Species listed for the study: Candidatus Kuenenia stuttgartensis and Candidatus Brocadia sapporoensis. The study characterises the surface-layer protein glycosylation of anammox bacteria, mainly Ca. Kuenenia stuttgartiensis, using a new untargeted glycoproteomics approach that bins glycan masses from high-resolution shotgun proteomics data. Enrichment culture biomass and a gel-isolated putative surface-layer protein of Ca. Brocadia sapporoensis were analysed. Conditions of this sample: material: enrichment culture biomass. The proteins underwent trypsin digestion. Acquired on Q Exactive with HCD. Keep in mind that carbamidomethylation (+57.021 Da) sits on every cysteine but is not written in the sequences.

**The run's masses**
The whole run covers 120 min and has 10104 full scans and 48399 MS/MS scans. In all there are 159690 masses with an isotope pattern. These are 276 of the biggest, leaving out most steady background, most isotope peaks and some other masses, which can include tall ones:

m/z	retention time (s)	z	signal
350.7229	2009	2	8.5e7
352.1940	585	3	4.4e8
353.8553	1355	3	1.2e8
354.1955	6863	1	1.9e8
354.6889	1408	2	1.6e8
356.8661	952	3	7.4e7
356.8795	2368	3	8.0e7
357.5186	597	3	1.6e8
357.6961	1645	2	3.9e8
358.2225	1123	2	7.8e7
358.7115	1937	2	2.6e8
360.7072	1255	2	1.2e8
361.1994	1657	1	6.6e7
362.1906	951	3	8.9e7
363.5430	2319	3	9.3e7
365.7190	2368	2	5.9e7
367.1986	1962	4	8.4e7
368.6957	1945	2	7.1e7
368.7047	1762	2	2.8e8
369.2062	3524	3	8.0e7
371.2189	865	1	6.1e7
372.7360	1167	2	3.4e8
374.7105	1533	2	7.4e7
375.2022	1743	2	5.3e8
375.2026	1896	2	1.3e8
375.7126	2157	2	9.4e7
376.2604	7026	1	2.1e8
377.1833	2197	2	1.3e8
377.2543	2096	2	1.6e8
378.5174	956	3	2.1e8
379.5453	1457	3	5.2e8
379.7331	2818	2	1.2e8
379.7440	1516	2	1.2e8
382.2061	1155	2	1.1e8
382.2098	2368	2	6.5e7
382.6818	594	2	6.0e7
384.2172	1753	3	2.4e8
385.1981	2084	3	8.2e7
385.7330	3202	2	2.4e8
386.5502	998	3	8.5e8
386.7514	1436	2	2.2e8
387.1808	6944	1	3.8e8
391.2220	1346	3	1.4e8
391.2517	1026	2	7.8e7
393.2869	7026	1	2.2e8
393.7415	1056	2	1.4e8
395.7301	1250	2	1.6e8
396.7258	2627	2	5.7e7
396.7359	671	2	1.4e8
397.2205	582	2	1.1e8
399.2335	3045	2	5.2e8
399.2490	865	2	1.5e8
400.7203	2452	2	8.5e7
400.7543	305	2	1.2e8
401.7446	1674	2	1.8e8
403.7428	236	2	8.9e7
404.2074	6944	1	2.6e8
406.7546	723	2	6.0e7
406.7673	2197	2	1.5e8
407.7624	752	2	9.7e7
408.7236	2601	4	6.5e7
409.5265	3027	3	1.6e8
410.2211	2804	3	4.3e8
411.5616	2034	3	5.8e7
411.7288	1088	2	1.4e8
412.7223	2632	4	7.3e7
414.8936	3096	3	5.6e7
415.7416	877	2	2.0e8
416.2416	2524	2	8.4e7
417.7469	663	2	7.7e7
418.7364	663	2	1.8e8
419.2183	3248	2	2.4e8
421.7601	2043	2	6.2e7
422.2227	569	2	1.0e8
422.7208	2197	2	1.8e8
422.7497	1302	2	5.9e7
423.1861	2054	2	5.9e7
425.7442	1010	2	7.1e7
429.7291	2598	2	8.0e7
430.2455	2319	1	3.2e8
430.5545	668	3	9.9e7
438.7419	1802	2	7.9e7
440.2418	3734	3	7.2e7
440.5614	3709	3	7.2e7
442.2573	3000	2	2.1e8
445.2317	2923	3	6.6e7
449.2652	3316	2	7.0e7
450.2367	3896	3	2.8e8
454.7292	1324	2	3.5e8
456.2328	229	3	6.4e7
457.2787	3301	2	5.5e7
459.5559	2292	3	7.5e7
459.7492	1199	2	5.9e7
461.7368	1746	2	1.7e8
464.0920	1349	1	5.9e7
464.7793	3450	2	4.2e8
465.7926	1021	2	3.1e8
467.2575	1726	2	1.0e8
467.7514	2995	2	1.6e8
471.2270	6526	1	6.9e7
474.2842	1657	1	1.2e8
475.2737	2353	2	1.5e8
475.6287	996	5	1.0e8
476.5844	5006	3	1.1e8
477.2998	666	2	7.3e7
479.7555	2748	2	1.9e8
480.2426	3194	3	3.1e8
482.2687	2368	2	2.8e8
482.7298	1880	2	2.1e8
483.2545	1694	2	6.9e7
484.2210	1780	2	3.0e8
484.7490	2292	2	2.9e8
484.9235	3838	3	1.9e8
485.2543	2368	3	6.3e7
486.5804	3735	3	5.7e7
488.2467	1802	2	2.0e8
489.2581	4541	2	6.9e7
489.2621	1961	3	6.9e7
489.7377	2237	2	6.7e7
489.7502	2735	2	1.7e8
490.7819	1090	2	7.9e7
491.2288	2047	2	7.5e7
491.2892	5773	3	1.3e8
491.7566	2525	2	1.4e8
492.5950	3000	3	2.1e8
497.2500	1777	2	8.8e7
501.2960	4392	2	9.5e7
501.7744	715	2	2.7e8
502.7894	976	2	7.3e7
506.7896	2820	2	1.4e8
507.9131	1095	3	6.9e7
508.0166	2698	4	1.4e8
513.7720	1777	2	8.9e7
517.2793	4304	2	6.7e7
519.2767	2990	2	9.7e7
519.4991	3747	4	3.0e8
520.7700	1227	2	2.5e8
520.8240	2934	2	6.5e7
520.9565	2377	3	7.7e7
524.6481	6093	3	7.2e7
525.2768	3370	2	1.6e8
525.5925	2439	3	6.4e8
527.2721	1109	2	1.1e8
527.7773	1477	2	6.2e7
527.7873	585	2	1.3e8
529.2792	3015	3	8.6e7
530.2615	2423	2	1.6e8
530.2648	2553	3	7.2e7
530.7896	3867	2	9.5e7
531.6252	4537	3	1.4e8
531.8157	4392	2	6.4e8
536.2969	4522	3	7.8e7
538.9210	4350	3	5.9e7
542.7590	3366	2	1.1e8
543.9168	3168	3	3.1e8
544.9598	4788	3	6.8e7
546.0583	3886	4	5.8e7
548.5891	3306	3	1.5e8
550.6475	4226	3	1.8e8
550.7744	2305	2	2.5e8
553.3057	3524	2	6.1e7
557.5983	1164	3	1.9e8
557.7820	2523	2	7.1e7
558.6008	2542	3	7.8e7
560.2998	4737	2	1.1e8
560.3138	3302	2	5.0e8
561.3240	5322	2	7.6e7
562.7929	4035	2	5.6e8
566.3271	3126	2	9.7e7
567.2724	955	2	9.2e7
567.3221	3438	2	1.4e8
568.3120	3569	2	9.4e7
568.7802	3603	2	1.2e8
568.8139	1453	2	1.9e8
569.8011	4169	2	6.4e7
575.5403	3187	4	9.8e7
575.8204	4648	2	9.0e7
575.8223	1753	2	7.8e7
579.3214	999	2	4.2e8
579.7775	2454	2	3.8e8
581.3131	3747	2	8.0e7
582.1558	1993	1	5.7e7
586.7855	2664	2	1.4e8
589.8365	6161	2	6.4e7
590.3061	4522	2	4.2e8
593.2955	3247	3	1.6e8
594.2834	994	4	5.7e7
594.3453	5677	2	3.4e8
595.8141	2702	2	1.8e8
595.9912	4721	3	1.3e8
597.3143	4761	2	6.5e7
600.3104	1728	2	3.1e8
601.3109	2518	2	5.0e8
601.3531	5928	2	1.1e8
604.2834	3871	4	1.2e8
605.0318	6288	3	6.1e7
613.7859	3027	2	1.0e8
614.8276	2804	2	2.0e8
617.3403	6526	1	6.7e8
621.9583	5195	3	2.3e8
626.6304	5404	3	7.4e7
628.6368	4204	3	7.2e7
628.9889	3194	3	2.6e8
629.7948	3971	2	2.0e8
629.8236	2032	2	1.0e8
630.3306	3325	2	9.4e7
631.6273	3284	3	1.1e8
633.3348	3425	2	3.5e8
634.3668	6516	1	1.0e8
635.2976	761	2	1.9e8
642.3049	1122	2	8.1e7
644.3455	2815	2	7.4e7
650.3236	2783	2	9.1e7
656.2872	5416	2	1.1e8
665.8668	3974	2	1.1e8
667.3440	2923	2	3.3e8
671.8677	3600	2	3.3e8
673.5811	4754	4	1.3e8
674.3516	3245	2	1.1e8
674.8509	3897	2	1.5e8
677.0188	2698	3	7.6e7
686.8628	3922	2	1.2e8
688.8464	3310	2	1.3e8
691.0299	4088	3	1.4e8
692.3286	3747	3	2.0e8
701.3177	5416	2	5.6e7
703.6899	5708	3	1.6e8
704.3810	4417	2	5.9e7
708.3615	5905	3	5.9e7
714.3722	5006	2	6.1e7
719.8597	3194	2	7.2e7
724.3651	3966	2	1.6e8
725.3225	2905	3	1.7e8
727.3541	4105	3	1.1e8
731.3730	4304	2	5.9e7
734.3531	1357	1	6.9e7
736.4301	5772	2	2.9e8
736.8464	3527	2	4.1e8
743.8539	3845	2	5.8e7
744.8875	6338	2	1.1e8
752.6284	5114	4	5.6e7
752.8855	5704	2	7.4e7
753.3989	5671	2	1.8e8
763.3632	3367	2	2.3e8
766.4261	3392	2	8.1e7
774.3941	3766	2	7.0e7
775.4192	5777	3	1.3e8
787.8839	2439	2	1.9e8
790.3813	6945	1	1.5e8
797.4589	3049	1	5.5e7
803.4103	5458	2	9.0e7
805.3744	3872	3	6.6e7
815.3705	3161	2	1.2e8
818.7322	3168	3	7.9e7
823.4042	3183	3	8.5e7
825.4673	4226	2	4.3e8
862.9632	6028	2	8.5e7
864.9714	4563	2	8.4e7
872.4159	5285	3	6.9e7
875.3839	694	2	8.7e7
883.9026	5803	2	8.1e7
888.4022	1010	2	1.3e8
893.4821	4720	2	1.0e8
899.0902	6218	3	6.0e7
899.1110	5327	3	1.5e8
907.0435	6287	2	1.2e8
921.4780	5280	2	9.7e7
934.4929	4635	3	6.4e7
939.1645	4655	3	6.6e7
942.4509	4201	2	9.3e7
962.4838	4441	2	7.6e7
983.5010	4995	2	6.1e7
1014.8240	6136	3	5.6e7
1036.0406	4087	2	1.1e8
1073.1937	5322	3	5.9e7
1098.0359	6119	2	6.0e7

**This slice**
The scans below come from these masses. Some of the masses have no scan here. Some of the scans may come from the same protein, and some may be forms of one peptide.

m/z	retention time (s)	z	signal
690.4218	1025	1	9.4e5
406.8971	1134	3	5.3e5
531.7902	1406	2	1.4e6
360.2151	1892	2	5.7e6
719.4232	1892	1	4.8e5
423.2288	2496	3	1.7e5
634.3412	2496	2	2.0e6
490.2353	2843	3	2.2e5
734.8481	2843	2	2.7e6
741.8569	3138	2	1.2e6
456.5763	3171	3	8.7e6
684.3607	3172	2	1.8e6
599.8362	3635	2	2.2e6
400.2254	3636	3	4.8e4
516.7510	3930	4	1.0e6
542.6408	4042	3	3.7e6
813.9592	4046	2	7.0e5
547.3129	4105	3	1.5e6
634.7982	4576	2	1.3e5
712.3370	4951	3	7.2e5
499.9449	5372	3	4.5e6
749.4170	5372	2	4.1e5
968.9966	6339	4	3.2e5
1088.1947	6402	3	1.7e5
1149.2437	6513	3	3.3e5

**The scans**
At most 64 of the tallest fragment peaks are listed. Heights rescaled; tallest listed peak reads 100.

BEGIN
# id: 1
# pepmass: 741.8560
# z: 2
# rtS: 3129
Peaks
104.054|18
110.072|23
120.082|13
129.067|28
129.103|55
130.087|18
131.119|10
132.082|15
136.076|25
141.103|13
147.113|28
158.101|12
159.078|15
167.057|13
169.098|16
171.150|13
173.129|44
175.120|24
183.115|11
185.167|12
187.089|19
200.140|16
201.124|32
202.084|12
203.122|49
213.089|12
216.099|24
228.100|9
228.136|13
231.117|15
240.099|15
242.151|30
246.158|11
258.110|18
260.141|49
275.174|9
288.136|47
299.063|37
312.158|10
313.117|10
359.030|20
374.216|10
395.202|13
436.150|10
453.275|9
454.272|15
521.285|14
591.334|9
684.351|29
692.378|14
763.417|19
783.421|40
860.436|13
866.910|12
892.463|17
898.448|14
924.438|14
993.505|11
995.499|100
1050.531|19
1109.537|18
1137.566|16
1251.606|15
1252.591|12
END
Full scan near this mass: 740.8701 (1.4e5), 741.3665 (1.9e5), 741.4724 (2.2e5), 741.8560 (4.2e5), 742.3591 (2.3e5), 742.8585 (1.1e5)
Leading candidate: GTSQNPDVYFQGR[+14.0157]
P(correct): 60%
Also possible: none
From: Pyruvate:ferredoxin (Flavodoxin) oxidoreductase (nifJ, Q1Q552, Kuenenia stuttgartiensis), if the peptide is right
Ion assignments: 246.158 [y2], 374.216 [y3], 521.285 [y4], 684.351 [y5], 783.421 [y6], 898.448 [y7], 995.499 [y8], 1109.537 [y9], 159.078 [b2], 228.100 [b3-H2O], 312.158 [int PDV], 120.082 [imm F], 136.076 [imm Y]

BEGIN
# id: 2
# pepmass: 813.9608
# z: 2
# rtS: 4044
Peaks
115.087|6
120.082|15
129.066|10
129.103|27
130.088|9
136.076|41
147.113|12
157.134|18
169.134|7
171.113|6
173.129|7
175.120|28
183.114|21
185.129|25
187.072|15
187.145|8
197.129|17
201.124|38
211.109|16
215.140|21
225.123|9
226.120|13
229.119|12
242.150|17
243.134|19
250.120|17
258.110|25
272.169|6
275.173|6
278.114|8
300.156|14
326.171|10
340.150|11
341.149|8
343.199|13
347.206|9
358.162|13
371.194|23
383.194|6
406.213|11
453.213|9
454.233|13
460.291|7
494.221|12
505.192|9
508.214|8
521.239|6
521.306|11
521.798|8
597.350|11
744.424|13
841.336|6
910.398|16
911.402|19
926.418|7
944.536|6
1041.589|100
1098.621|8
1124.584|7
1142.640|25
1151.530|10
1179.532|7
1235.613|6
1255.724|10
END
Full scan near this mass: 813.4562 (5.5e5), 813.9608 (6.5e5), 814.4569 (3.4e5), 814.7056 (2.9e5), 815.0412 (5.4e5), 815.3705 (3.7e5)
Leading candidate: IAGELTPTVFHITAR with an M+1 precursor
P(correct): 99%
Also possible: none
From: Pyruvate:ferredoxin (Flavodoxin) oxidoreductase (nifJ, Q1Q552, Kuenenia stuttgartiensis)
Ion assignments: 175.120 [y1], 347.206 [y3], 460.291 [y4], 597.350 [y5], 744.424 [y6], 944.536 [y8], 1041.589 [y9], 1142.640 [y10], 1255.724 [y11], 185.129 [b2], 242.150 [b3], 371.194 [b4], 157.134 [a2], 343.199 [a4], 258.110 [int AGE], 300.156 [int GEL], 120.082 [imm F]

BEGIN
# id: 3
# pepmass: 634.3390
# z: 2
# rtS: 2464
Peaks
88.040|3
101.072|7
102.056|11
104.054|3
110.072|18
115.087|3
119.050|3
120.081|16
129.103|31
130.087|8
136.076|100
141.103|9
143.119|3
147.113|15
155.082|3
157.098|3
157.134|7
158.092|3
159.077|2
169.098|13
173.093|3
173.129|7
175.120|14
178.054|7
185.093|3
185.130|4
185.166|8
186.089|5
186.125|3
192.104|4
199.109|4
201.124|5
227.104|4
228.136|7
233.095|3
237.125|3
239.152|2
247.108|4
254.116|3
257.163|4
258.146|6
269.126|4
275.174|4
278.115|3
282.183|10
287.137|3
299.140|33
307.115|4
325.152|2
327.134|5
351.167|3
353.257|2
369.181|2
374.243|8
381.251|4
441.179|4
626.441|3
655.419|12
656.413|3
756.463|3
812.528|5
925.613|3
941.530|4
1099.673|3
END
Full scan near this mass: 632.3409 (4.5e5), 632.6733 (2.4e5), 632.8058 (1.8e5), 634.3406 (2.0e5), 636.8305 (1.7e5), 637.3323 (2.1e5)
Leading candidate: YYNATPAIVQK
P(correct): 99%
Also possible: none
From: Pyruvate:ferredoxin (Flavodoxin) oxidoreductase (nifJ, Q1Q552, Kuenenia stuttgartiensis)
Ion assignments: 147.113 [y1], 275.174 [y2], 374.243 [y3], 655.419 [y6], 756.463 [y7], 941.530 [y9], 327.134 [b2], 441.179 [b3], 129.103 [y1-H2O], 130.087 [y1-NH3], 257.163 [y2-H2O], 258.146 [y2-NH3], 299.140 [a2], 141.103 [int PA-CO], 155.082 [int AT-H2O], 157.134 [int AI-CO], 158.092 [int NA-CO], 169.098 [int PA], 173.093 [int AT], 185.130 [int AI], 186.089 [int NA], 199.109 [int TP], 228.136 [int VQ], 269.126 [int NAT-H2O], 278.115 [int YN], 282.183 [int PAI], 287.137 [int NAT], 381.251 [int PAIV], 101.072 [imm Q], 136.076 [imm Y]

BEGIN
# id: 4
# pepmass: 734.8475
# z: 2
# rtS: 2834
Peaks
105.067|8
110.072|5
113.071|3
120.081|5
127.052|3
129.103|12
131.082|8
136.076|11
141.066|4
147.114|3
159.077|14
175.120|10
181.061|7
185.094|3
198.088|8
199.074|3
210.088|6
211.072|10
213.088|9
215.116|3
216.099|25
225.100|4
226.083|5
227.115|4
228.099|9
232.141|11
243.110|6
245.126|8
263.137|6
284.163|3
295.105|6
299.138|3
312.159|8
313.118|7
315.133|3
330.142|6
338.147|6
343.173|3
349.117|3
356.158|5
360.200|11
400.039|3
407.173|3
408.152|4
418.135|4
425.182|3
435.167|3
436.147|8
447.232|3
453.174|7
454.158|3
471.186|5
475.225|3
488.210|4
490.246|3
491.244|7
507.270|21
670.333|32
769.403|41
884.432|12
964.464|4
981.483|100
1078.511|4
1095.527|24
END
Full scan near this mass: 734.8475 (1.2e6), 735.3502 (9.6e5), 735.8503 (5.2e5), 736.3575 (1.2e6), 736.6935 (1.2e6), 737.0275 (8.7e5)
Leading candidate: GTSQNPDVYFQGR
P(correct): 99%
Also possible: none
From: Pyruvate:ferredoxin (Flavodoxin) oxidoreductase (nifJ, Q1Q552, Kuenenia stuttgartiensis)
Ion assignments: 175.120 [y1], 232.141 [y2], 360.200 [y3], 507.270 [y4], 670.333 [y5], 769.403 [y6], 884.432 [y7], 981.483 [y8], 491.244 [y8 2+], 1095.527 [y9], 159.077 [b2], 488.210 [b5], 215.116 [y2-NH3], 343.173 [y3-NH3], 490.246 [y4-NH3], 964.464 [y8-NH3], 141.066 [b2-H2O], 228.099 [b3-H2O], 356.158 [b4-H2O], 471.186 [b5-NH3], 131.082 [a2], 185.094 [int PD-CO], 198.088 [int SQ-H2O], 213.088 [int PD], 216.099 [int SQ], 243.110 [int QN], 312.159 [int PDV], 330.142 [int SQN], 120.081 [imm F], 136.076 [imm Y]

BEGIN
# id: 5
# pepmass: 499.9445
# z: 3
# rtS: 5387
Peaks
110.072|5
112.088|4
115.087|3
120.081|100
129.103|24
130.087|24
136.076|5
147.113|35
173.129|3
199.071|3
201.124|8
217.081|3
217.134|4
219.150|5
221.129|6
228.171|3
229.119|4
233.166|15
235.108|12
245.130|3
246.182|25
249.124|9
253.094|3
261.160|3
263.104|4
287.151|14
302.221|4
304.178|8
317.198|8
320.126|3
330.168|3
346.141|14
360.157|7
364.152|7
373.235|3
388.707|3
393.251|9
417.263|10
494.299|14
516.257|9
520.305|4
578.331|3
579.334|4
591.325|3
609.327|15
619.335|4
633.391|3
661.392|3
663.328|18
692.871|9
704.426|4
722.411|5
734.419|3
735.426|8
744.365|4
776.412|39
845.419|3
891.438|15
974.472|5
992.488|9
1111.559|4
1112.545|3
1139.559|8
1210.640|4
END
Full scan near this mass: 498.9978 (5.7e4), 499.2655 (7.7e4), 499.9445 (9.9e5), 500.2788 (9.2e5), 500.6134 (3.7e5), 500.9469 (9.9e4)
Leading candidate: LFRPFDIDTFVK
P(correct): 99%
Also possible: none
From: Pyruvate:ferredoxin (Flavodoxin) oxidoreductase (nifJ, Q1Q552, Kuenenia stuttgartiensis)
Ion assignments: 147.113 [y1], 246.182 [y2], 393.251 [y3], 494.299 [y4], 609.327 [y5], 722.411 [y6], 619.335 [y10 2+], 692.871 [y11 2+], 261.160 [b2], 417.263 [b3], 661.392 [b5], 776.412 [b6], 388.707 [b6 2+], 129.103 [y1-H2O], 130.087 [y1-NH3], 228.171 [y2-H2O], 233.166 [a2], 633.391 [a5], 199.071 [int DT-H2O], 201.124 [int DI-CO], 217.081 [int DT], 217.134 [int PF-CO], 221.129 [int TF-CO], 229.119 [int DI], 235.108 [int FD-CO], 245.130 [int PF], 249.124 [int TF], 263.104 [int FD], 304.178 [int FR], 330.168 [int IDT], 346.141 [int DTF-H2O], 360.157 [int PFD], 364.152 [int DTF], 516.257 [int RPFD], 112.088 [imm R-NH3], 120.081 [imm F]

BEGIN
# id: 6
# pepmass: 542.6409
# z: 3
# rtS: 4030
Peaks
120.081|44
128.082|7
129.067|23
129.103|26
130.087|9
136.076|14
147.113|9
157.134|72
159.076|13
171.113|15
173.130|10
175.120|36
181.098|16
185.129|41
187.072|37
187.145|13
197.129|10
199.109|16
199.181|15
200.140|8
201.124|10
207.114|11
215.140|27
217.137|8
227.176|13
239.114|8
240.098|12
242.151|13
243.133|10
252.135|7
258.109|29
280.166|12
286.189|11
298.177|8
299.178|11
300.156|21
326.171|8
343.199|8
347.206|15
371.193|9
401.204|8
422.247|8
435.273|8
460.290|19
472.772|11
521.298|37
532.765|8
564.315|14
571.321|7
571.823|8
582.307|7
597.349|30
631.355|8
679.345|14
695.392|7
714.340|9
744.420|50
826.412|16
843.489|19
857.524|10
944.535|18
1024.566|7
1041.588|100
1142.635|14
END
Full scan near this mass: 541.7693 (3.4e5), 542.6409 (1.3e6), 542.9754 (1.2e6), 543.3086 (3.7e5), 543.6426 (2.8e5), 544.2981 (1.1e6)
Leading candidate: IAGELTPTVFHITAR
P(correct): 99%
Also possible: none
From: Pyruvate:ferredoxin (Flavodoxin) oxidoreductase (nifJ, Q1Q552, Kuenenia stuttgartiensis)
Ion assignments: 175.120 [y1], 347.206 [y3], 460.290 [y4], 597.349 [y5], 299.178 [y5 2+], 744.420 [y6], 843.489 [y7], 422.247 [y7 2+], 944.535 [y8], 472.772 [y8 2+], 1041.588 [y9], 521.298 [y9 2+], 1142.635 [y10], 571.823 [y10 2+], 185.129 [b2], 242.151 [b3], 371.193 [b4], 1024.566 [y9-NH3], 631.355 [b12-H2O 2+], 157.134 [a2], 343.199 [a4], 129.067 [int AG], 159.076 [int GE-CO], 171.113 [int TP-CO], 173.130 [int TV-CO], 181.098 [int TP-H2O], 187.072 [int GE], 187.145 [int LT-CO], 197.129 [int LT-H2O], 199.109 [int TP], 201.124 [int TV], 215.140 [int LT], 240.098 [int AGE-H2O], 243.133 [int EL], 258.109 [int AGE], 280.166 [int PTV-H2O], 298.177 [int PTV], 300.156 [int GEL], 401.204 [int GELT], 582.307 [int PTVFH], 695.392 [int PTVFHI], 120.081 [imm F]
Probable co-eluting peptide: QQFDEFLR/2 at m/z 541.77, with 435.273 [y3], 564.315 [y4], 679.345 [y5], 826.412 [y6]

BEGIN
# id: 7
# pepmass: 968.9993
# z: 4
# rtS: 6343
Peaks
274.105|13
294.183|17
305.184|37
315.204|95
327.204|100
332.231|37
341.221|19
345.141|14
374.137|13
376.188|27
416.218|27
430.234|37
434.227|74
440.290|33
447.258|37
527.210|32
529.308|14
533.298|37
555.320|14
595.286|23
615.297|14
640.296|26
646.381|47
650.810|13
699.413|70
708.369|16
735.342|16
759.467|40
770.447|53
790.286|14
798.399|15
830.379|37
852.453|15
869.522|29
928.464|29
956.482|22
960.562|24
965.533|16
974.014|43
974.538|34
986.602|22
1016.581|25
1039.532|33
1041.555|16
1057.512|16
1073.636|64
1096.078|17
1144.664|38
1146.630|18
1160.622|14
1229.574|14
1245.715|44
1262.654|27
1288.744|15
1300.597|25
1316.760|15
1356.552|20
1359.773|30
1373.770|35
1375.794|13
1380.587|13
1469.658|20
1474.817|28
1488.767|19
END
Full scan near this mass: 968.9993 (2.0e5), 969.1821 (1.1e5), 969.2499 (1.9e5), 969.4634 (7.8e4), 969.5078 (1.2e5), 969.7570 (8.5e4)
Leading candidate: no peptide assigned

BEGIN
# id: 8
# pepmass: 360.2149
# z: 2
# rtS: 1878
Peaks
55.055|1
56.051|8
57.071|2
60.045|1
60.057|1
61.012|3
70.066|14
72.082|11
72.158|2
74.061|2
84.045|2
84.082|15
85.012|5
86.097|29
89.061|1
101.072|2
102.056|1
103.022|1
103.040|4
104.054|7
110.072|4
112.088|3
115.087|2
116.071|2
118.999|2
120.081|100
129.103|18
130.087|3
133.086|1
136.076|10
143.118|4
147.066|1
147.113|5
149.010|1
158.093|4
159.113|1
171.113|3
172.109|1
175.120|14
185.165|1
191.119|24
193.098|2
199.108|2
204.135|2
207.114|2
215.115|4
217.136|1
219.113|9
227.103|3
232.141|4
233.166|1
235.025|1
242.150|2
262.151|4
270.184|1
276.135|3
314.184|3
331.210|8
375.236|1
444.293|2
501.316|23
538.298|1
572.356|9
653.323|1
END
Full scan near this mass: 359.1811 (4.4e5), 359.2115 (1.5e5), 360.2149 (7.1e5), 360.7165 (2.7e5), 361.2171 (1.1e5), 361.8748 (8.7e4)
Leading candidate: FAGIVGR
P(correct): 99%
Also possible: none
From: Pyruvate:ferredoxin (Flavodoxin) oxidoreductase (nifJ, Q1Q552, Kuenenia stuttgartiensis)
Ion assignments: 175.120 [y1], 232.141 [y2], 331.210 [y3], 444.293 [y4], 501.316 [y5], 572.356 [y6], 219.113 [b2], 276.135 [b3], 158.093 [y1-NH3], 215.115 [y2-NH3], 314.184 [y3-NH3], 191.119 [a2], 143.118 [int GI-CO], 171.113 [int GI], 242.150 [int AGI], 270.184 [int GIV], 72.082 [imm V], 86.097 [imm L/I], 112.088 [imm R-NH3], 120.081 [imm F]

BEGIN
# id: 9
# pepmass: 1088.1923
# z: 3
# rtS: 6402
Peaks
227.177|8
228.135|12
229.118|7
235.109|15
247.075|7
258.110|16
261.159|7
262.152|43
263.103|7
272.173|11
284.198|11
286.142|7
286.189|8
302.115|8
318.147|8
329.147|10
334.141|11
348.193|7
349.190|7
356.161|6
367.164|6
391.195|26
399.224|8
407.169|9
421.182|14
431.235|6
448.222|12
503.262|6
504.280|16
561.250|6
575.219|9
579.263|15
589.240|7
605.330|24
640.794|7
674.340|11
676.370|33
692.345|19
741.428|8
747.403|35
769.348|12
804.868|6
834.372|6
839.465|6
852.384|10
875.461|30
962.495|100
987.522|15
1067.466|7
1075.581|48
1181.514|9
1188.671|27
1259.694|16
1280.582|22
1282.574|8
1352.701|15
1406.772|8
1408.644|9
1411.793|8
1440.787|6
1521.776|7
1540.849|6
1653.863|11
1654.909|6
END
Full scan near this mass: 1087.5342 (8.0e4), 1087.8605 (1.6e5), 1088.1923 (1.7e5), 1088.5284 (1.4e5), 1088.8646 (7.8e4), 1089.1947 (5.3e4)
Leading candidate: ATGFAMLCSQNVQEAMDFALISQAATLESR with an M+2 precursor
P(correct): 99%
Also possible: none
From: Pyruvate:ferredoxin (Flavodoxin) oxidoreductase (nifJ, Q1Q552, Kuenenia stuttgartiensis)
Ion assignments: 262.152 [y2], 391.195 [y3], 504.280 [y4], 605.330 [y5], 676.370 [y6], 747.403 [y7], 875.461 [y8], 962.495 [y9], 1075.581 [y10], 1188.671 [y11], 1259.694 [y12], 1406.772 [y13], 448.222 [b5], 579.263 [b6], 692.345 [b7], 852.384 [b8], 1067.466 [b10], 1181.514 [b11], 1280.582 [b12], 1408.644 [b13], 561.250 [b6-H2O], 674.340 [b7-H2O], 834.372 [b8-H2O], 227.177 [int LI], 228.135 [int VQ], 235.109 [int DF-CO], 247.075 [int MD], 258.110 [int QE], 263.103 [int DF], 329.147 [int QEA], 334.141 [int DFA]

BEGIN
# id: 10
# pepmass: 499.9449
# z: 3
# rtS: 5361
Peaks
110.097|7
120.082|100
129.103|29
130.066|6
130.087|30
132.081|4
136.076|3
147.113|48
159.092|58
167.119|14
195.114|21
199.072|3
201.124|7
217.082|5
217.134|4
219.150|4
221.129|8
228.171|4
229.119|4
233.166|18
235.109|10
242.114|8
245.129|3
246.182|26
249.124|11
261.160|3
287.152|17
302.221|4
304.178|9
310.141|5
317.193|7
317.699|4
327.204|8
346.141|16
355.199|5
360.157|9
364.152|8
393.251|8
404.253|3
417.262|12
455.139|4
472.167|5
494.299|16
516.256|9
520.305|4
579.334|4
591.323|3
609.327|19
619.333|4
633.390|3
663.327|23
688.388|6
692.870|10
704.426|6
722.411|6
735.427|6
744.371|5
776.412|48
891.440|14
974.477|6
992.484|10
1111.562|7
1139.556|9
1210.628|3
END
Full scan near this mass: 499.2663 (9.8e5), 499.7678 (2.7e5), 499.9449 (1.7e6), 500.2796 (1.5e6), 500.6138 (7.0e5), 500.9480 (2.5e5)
Same precursor as scan 5 and at about the same time. The peaks in common include that scan's y1, y2, y3, y4, y5, y6, y10 2+ and y11 2+.
Leading candidate: LFRPFDIDTFVK
P(correct): 99%
Also possible: none
From: Pyruvate:ferredoxin (Flavodoxin) oxidoreductase (nifJ, Q1Q552, Kuenenia stuttgartiensis)
Ion assignments: 147.113 [y1], 246.182 [y2], 393.251 [y3], 494.299 [y4], 609.327 [y5], 722.411 [y6], 619.333 [y10 2+], 692.870 [y11 2+], 261.160 [b2], 417.262 [b3], 776.412 [b6], 129.103 [y1-H2O], 130.087 [y1-NH3], 228.171 [y2-H2O], 233.166 [a2], 199.072 [int DT-H2O], 201.124 [int DI-CO], 217.082 [int DT], 217.134 [int PF-CO], 221.129 [int TF-CO], 229.119 [int DI], 245.129 [int PF], 249.124 [int TF], 304.178 [int FR], 346.141 [int DTF-H2O], 360.157 [int PFD], 364.152 [int DTF], 516.256 [int RPFD], 120.082 [imm F]

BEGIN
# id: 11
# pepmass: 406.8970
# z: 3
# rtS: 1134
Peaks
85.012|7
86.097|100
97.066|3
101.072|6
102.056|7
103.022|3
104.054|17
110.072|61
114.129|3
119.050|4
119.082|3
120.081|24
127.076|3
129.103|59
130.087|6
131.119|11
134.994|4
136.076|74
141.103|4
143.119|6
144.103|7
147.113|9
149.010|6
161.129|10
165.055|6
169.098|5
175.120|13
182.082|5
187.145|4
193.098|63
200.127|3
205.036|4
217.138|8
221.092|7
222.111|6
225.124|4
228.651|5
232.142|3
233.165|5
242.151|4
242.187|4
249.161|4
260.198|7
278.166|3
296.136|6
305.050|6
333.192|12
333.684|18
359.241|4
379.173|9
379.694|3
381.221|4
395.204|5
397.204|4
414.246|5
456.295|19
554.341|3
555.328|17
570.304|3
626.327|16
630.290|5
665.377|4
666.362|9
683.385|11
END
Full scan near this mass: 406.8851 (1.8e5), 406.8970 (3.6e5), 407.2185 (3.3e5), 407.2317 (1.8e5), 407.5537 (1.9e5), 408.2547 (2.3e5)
Leading candidate: RGLSPDHPAIR
P(correct): 65%
Also possible: none
From: Pyruvate:ferredoxin (Flavodoxin) oxidoreductase (nifJ, Q1Q552, Kuenenia stuttgartiensis), if the peptide is right
Ion assignments: 175.120 [y1], 359.241 [y3], 456.295 [y4], 228.651 [y4 2+], 414.246 [b4], 626.327 [b6], 86.097 [imm L/I], 110.072 [imm H]

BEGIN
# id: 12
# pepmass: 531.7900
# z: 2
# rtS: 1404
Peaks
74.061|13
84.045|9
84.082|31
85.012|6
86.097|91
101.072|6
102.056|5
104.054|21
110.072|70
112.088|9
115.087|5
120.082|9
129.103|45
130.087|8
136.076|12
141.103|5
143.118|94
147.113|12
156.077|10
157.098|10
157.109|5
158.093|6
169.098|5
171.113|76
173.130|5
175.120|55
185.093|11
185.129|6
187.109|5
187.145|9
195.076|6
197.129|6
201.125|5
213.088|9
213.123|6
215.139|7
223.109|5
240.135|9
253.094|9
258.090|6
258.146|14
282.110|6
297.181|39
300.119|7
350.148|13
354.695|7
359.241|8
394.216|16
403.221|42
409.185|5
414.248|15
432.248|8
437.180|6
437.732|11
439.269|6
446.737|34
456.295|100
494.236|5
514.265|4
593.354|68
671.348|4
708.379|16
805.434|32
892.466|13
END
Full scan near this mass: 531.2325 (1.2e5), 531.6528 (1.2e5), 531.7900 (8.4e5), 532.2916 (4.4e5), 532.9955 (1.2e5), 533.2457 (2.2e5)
Leading candidate: GLSPDHPAIR
P(correct): 99%
Also possible: none
From: Pyruvate:ferredoxin (Flavodoxin) oxidoreductase (nifJ, Q1Q552, Kuenenia stuttgartiensis)
Ion assignments: 175.120 [y1], 359.241 [y3], 456.295 [y4], 593.354 [y5], 297.181 [y5 2+], 708.379 [y6], 354.695 [y6 2+], 805.434 [y7], 403.221 [y7 2+], 892.466 [y8], 446.737 [y8 2+], 171.113 [b2], 258.146 [b3], 157.109 [y1-H2O], 158.093 [y1-NH3], 439.269 [y4-NH3], 394.216 [y7-H2O 2+], 437.732 [y8-H2O 2+], 240.135 [b3-H2O], 143.118 [a2], 141.103 [int PA-CO], 157.098 [int SP-CO], 169.098 [int PA], 173.130 [int LS-CO], 185.093 [int SP], 185.129 [int AI], 201.125 [int LS], 213.088 [int PD], 253.094 [int DH], 282.110 [int SPD-H2O], 300.119 [int SPD], 350.148 [int PDH], 437.180 [int SPDH], 86.097 [imm L/I], 110.072 [imm H], 112.088 [imm R-NH3]

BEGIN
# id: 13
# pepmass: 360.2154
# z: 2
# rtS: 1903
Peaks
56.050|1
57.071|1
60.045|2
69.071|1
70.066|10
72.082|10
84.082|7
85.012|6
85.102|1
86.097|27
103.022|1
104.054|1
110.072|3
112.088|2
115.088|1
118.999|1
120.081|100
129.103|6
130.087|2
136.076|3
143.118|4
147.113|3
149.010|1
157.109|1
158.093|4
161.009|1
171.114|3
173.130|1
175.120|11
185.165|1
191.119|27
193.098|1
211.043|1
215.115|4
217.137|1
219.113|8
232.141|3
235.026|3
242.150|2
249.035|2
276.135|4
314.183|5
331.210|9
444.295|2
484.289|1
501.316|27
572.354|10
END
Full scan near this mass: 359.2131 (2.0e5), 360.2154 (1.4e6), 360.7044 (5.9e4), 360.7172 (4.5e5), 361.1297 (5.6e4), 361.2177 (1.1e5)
Same precursor as scan 8 and at about the same time. Shared peaks include that scan's b2, b3, y1, y2, y3, y4, y5 and y6.
Leading candidate: FAGIVGR
P(correct): 99%
Also possible: none
From: Pyruvate:ferredoxin (Flavodoxin) oxidoreductase (nifJ, Q1Q552, Kuenenia stuttgartiensis)
Ion assignments: 175.120 [y1], 232.141 [y2], 331.210 [y3], 444.295 [y4], 501.316 [y5], 572.354 [y6], 219.113 [b2], 276.135 [b3], 157.109 [y1-H2O], 158.093 [y1-NH3], 215.115 [y2-NH3], 314.183 [y3-NH3], 484.289 [y5-NH3], 191.119 [a2], 143.118 [int GI-CO], 171.114 [int GI], 242.150 [int AGI], 72.082 [imm V], 86.097 [imm L/I], 112.088 [imm R-NH3], 120.081 [imm F]

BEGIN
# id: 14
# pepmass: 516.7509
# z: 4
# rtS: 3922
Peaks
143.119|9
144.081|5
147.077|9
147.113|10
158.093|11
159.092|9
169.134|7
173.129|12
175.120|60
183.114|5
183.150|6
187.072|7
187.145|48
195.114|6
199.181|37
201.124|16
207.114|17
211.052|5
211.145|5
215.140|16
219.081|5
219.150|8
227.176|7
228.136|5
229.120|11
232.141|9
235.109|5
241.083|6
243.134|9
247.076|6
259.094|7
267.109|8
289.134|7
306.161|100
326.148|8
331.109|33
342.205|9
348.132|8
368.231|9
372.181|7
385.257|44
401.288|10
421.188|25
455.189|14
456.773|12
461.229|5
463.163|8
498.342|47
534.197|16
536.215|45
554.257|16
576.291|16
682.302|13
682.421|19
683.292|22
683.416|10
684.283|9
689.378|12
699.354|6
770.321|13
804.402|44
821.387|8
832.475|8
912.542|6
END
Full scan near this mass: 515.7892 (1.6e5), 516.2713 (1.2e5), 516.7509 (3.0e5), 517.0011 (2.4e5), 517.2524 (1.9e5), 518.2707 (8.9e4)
Leading candidate: TSHEVQKIEELSFDDMR
P(correct): 99%
Also possible: none
From: Pyruvate:ferredoxin (Flavodoxin) oxidoreductase (nifJ, Q1Q552, Kuenenia stuttgartiensis)
Ion assignments: 175.120 [y1], 306.161 [y2], 421.188 [y3], 536.215 [y4], 683.292 [y5], 770.321 [y6], 326.148 [b3], 455.189 [b4], 554.257 [b5], 158.093 [y1-NH3], 289.134 [y2-NH3], 372.181 [int IEE]

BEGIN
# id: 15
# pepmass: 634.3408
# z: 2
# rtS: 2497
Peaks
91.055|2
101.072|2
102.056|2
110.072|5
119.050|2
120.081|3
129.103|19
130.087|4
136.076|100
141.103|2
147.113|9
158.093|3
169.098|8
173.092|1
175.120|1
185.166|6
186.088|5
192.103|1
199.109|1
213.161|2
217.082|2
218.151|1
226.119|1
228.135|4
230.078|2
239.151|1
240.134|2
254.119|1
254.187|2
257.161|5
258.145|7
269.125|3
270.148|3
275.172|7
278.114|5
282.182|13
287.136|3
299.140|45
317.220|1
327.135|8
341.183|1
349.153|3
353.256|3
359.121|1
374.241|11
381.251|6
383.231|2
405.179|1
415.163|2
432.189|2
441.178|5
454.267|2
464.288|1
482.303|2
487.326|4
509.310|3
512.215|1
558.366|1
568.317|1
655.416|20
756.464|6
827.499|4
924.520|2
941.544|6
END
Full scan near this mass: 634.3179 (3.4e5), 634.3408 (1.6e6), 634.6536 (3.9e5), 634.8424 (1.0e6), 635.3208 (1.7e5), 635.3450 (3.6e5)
Same precursor as scan 3. Recurring here: scan 3's b2, b3, y1, y2, y3, y6, y7 and y9.
Leading candidate: YYNATPAIVQK
P(correct): 99%
Also possible: none
From: Pyruvate:ferredoxin (Flavodoxin) oxidoreductase (nifJ, Q1Q552, Kuenenia stuttgartiensis)
Ion assignments: 147.113 [y1], 275.172 [y2], 374.241 [y3], 487.326 [y4], 558.366 [y5], 655.416 [y6], 756.464 [y7], 827.499 [y8], 941.544 [y9], 327.135 [b2], 441.178 [b3], 512.215 [b4], 129.103 [y1-H2O], 130.087 [y1-NH3], 257.161 [y2-H2O], 258.145 [y2-NH3], 924.520 [y9-NH3], 299.140 [a2], 141.103 [int PA-CO], 158.093 [int NA-CO], 169.098 [int PA], 173.092 [int AT], 185.166 [int IV-CO], 186.088 [int NA], 199.109 [int TP], 213.161 [int IV], 228.135 [int VQ], 269.125 [int NAT-H2O], 270.148 [int ATP], 278.114 [int YN], 282.182 [int PAI], 287.136 [int NAT], 341.183 [int ATPA], 349.153 [int YNA], 381.251 [int PAIV], 383.231 [int TPAI], 509.310 [int PAIVQ], 101.072 [imm Q], 136.076 [imm Y]

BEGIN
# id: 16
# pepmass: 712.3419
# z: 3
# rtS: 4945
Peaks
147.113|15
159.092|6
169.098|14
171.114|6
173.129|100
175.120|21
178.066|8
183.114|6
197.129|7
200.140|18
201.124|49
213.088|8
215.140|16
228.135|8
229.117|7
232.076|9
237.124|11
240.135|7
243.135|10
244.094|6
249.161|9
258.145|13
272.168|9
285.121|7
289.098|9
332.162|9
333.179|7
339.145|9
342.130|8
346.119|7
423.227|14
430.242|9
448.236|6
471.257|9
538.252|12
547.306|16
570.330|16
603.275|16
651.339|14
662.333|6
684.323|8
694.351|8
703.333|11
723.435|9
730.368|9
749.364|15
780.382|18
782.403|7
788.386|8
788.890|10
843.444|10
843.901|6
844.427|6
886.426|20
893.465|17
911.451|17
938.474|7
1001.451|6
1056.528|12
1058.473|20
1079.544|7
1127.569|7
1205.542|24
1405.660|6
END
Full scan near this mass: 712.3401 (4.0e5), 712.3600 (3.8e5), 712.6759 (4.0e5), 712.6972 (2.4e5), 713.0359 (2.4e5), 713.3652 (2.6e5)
Leading candidate: SLACQGLSIFGDHSDVMAAR
P(correct): 99%
Also possible: none
From: Pyruvate:ferredoxin (Flavodoxin) oxidoreductase (nifJ, Q1Q552, Kuenenia stuttgartiensis)
Ion assignments: 175.120 [y1], 448.236 [y4], 547.306 [y5], 662.333 [y6], 749.364 [y7], 886.426 [y8], 1001.451 [y9], 1058.473 [y10], 1205.542 [y11], 603.275 [y11 2+], 1405.660 [y13], 703.333 [y13 2+], 788.386 [y15 2+], 201.124 [b2], 843.901 [y16-NH3 2+], 183.114 [b2-H2O], 173.129 [a2], 171.114 [int GL], 232.076 [int AC], 240.135 [int GLS-H2O], 258.145 [int GLS], 289.098 [int CQ], 346.119 [int CQG], 788.890 [y15 2+ isotope]
Probable co-eluting peptide: NIKDVPDEPAYIEIDFEK/3 at m/z 712.36, with 147.113 [y1], 228.135 [b2], 423.227 [y3], 471.257 [b4], 538.252 [y4], 570.330 [b5], 651.339 [y5], 780.382 [y6], 782.403 [b7], 893.465 [y7], 911.451 [b8], 1056.528 [y8], 1079.544 [b10], 1127.569 [y9]

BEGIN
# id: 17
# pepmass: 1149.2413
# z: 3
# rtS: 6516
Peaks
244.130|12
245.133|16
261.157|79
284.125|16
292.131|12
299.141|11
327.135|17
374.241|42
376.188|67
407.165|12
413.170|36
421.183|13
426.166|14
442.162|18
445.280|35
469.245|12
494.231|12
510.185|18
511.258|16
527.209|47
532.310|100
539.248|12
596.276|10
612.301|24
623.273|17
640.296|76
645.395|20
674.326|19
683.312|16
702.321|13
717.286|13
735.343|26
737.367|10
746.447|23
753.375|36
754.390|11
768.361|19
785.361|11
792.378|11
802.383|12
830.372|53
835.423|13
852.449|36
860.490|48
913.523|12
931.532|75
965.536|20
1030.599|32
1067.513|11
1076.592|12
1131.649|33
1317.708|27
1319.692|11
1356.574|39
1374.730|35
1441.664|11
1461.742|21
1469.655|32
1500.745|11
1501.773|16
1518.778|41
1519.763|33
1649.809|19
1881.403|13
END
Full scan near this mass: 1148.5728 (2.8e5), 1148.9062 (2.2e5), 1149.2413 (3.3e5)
Leading candidate: LFDYYGAPDAENIIVIMGSGGETVANTISALNK with an M+2 precursor
P(correct): 98%
Also possible: none
From: Pyruvate:ferredoxin (Flavodoxin) oxidoreductase (nifJ, Q1Q552, Kuenenia stuttgartiensis)
Ion assignments: 374.241 [y3], 445.280 [y4], 532.310 [y5], 645.395 [y6], 746.447 [y7], 860.490 [y8], 931.532 [y9], 1030.599 [y10], 1131.649 [y11], 1317.708 [y13], 1374.730 [y14], 1461.742 [y15], 1518.778 [y16], 1649.809 [y17], 261.157 [b2], 376.188 [b3], 539.248 [b4], 702.321 [b5], 830.372 [b7], 1356.574 [b12], 1469.655 [b13], 244.130 [y2-NH3], 913.523 [y9-H2O], 1500.745 [y16-H2O], 1501.773 [y16-NH3], 511.258 [a4], 802.383 [a7], 1441.664 [a13], 245.133 [int IM], 284.125 [int APD], 292.131 [int YGA], 299.141 [int YY-CO], 327.135 [int YY], 413.170 [int PDAE], 426.166 [int FDY], 442.162 [int DYY], 527.209 [int PDAEN], 640.296 [int PDAENI]

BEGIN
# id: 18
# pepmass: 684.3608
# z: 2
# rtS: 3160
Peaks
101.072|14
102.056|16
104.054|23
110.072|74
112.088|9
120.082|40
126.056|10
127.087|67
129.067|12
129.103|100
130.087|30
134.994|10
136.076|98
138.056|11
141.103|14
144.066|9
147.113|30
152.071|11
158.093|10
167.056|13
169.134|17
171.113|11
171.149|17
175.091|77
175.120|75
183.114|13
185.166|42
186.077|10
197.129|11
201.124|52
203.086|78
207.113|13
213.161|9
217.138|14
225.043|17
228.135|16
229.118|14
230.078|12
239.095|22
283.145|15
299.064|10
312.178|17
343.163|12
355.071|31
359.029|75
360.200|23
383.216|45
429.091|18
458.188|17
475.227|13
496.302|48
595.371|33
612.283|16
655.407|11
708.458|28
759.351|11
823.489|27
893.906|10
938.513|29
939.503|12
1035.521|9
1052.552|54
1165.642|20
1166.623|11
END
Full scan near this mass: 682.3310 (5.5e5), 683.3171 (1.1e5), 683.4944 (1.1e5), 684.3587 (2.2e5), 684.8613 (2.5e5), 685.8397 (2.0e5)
Leading candidate: AMINDDLVIAHR
P(correct): 99%
Also possible: none
From: Pyruvate:ferredoxin (Flavodoxin) oxidoreductase (nifJ, Q1Q552, Kuenenia stuttgartiensis)
Ion assignments: 175.120 [y1], 312.178 [y2], 383.216 [y3], 496.302 [y4], 595.371 [y5], 708.458 [y6], 823.489 [y7], 938.513 [y8], 1052.552 [y9], 1165.642 [y10], 203.086 [b2], 158.093 [y1-NH3], 1035.521 [y9-NH3], 175.091 [a2], 343.163 [int IND], 458.188 [int INDD], 104.054 [imm M], 110.072 [imm H], 112.088 [imm R-NH3]

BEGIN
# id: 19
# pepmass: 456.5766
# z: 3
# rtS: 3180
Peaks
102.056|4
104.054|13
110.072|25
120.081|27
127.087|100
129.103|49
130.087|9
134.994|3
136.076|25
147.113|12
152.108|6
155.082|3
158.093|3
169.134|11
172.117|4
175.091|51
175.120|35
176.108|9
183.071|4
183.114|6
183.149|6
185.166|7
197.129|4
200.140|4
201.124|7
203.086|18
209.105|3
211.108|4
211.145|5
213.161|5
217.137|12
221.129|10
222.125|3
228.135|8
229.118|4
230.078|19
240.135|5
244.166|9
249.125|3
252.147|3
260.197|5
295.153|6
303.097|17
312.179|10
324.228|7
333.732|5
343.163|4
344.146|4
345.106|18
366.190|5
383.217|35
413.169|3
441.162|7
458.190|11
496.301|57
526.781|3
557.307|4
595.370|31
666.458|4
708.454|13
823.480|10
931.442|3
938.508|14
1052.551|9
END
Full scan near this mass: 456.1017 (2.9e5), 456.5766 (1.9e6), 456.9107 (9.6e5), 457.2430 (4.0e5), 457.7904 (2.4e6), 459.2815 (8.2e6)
The same neutral mass as scan 18, in a different charge state and at about the same time. The peaks in common include scan 18's y2, y3, y4, y5, y6, y7, y8 and y9.
Leading candidate: AMINDDLVIAHR
P(correct): 99%
Also possible: none
From: Pyruvate:ferredoxin (Flavodoxin) oxidoreductase (nifJ, Q1Q552, Kuenenia stuttgartiensis)
Ion assignments: 175.120 [y1], 312.179 [y2], 383.217 [y3], 496.301 [y4], 595.370 [y5], 708.454 [y6], 823.480 [y7], 938.508 [y8], 1052.551 [y9], 526.781 [y9 2+], 203.086 [b2], 158.093 [y1-NH3], 295.153 [y2-NH3], 366.190 [y3-NH3], 175.091 [a2], 185.166 [int LV-CO], 200.140 [int IN-CO], 201.124 [int DL-CO], 209.105 [int AH], 213.161 [int LV], 228.135 [int IN], 229.118 [int DL], 230.078 [int ND], 343.163 [int IND], 344.146 [int DDL], 345.106 [int NDD], 458.190 [int INDD], 104.054 [imm M], 110.072 [imm H]

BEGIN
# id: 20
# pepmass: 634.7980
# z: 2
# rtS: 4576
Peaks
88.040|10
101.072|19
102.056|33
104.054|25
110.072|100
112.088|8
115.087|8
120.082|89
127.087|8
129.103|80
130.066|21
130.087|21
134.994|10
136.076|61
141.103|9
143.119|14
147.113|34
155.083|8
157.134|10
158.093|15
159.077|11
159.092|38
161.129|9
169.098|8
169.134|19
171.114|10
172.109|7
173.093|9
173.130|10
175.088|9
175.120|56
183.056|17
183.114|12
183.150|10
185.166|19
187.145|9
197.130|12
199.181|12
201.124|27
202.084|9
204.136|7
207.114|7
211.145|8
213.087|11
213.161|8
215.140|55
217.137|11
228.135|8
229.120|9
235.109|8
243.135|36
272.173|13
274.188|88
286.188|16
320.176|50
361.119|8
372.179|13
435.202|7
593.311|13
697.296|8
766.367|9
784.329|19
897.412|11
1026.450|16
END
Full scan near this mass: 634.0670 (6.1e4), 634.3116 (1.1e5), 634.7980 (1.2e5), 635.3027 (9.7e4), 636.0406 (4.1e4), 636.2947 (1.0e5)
Leading candidate: no confident match

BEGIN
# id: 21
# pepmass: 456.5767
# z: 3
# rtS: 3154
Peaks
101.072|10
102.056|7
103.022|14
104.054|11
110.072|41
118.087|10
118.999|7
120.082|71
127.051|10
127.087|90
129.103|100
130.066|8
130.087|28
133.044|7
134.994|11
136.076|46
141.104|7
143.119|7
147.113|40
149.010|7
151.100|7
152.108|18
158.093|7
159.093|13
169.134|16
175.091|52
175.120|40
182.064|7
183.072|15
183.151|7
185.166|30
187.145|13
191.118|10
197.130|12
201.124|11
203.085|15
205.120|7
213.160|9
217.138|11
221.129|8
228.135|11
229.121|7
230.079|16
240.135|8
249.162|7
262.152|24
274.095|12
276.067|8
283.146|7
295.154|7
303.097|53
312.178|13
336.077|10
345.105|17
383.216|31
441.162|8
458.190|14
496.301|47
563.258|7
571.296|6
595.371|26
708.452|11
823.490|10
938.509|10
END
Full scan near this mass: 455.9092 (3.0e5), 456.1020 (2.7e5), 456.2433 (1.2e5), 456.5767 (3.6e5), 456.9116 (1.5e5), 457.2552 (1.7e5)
The same precursor as scan 19 and at about the same time. Recurring here: that scan's b2, y1, y2, y3, y4, y5, y6 and y8.
Leading candidate: AMINDDLVIAHR
P(correct): 99%
Also possible: none
From: Pyruvate:ferredoxin (Flavodoxin) oxidoreductase (nifJ, Q1Q552, Kuenenia stuttgartiensis)
Ion assignments: 175.120 [y1], 312.178 [y2], 383.216 [y3], 496.301 [y4], 595.371 [y5], 708.452 [y6], 938.509 [y8], 203.085 [b2], 158.093 [y1-NH3], 295.154 [y2-NH3], 175.091 [a2], 345.105 [int NDD], 458.190 [int INDD], 104.054 [imm M], 110.072 [imm H]

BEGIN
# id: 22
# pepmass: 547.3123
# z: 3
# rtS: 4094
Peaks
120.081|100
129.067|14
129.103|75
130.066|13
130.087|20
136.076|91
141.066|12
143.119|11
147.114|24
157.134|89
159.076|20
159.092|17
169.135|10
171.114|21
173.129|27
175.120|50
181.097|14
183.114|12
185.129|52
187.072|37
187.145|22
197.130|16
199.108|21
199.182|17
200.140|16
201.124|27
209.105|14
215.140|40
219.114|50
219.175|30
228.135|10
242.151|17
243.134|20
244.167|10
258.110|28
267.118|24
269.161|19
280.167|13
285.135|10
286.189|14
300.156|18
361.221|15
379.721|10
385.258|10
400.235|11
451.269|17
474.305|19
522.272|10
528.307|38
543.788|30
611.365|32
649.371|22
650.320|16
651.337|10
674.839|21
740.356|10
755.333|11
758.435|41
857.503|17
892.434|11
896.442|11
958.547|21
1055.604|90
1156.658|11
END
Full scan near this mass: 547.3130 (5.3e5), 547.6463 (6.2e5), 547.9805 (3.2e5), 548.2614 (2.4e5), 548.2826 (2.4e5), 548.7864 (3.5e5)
Leading candidate: IAGELTPTVFHITAR[+14.0157]
P(correct): 30%
Also possible: none
From: Pyruvate:ferredoxin (Flavodoxin) oxidoreductase (nifJ, Q1Q552, Kuenenia stuttgartiensis), if the peptide is right
Ion assignments: 361.221 [y3], 474.305 [y4], 611.365 [y5], 758.435 [y6], 379.721 [y6 2+], 857.503 [y7], 958.547 [y8], 1055.604 [y9], 528.307 [y9 2+], 1156.658 [y10], 185.129 [b2], 242.151 [b3], 157.134 [a2], 258.110 [int AGE], 300.156 [int GEL], 120.081 [imm F]

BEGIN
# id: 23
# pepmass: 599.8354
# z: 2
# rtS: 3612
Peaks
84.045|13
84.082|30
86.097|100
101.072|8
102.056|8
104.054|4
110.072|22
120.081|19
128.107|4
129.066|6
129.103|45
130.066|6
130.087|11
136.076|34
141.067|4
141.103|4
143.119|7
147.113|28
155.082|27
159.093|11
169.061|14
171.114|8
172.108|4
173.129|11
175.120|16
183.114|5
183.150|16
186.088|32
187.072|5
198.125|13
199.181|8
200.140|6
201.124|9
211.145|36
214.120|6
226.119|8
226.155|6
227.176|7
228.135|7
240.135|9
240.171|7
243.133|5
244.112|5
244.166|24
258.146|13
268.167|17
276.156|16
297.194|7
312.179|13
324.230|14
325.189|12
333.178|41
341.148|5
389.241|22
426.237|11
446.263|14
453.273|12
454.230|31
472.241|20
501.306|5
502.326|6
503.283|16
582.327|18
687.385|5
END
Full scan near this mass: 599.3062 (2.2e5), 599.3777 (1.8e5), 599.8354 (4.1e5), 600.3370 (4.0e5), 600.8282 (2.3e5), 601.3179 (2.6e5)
Leading candidate: GQVNIWGTVPK
P(correct): 99%
Also possible: none
From: Pyruvate:ferredoxin (Flavodoxin) oxidoreductase (nifJ, Q1Q552, Kuenenia stuttgartiensis)
Ion assignments: 147.113 [y1], 244.166 [y2], 501.306 [y5], 687.385 [y6], 186.088 [b2], 129.103 [y1-H2O], 130.087 [y1-NH3], 226.155 [y2-H2O], 169.061 [b2-NH3], 240.135 [int GTV-H2O], 258.146 [int GTV], 84.045 [imm Q-NH3], 84.082 [imm K-NH3], 86.097 [imm L/I], 101.072 [imm Q], 159.093 [imm W]

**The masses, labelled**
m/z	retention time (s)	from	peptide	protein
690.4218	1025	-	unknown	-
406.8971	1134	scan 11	RGLSPDHPAIR (uncertain)	nifJ, if the peptide is right
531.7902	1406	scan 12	GLSPDHPAIR	nifJ
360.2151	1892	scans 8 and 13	FAGIVGR	nifJ
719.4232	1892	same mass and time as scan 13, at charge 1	FAGIVGR	nifJ
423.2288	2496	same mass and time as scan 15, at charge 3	YYNATPAIVQK	nifJ
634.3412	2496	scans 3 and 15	YYNATPAIVQK	nifJ
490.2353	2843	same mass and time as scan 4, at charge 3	GTSQNPDVYFQGR	nifJ
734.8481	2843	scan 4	GTSQNPDVYFQGR	nifJ
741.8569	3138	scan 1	GTSQNPDVYFQGR[+14.0157] (uncertain)	nifJ, if the peptide is right
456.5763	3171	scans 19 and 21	AMINDDLVIAHR	nifJ
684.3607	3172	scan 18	AMINDDLVIAHR	nifJ
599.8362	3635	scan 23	GQVNIWGTVPK	nifJ
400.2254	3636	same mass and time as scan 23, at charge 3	GQVNIWGTVPK	nifJ
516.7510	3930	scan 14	TSHEVQKIEELSFDDMR	nifJ
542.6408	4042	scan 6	IAGELTPTVFHITAR	nifJ
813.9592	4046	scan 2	IAGELTPTVFHITAR with an M+1 precursor	nifJ
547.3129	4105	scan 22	IAGELTPTVFHITAR[+14.0157] (only a guess)	nifJ, if the peptide is right
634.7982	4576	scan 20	unknown	-
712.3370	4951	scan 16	SLACQGLSIFGDHSDVMAAR	nifJ
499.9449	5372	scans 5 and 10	LFRPFDIDTFVK	nifJ
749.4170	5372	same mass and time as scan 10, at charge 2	LFRPFDIDTFVK	nifJ
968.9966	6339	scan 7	unknown	-
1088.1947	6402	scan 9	ATGFAMLCSQNVQEAMDFALISQAATLESR with an M+2 precursor	nifJ
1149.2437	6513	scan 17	LFDYYGAPDAENIIVIMGSGGETVANTISALNK with an M+2 precursor	nifJ

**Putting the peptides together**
- Scans 2, 3, 4, 5, 6, 8, 9, 10, 12, 13, 14, 15, 16, 17, 18, 19, 21 and 23: 12 peptides of Pyruvate:ferredoxin (Flavodoxin) oxidoreductase (nifJ, Q1Q552, Kuenenia stuttgartiensis). These scans cover residues 47-57, 100-164, 176-204, 207-229, 235-245, 250-256, 260-292 and 304-315 of its 1192 residues. Scans 1, 11 and 22 may belong here too.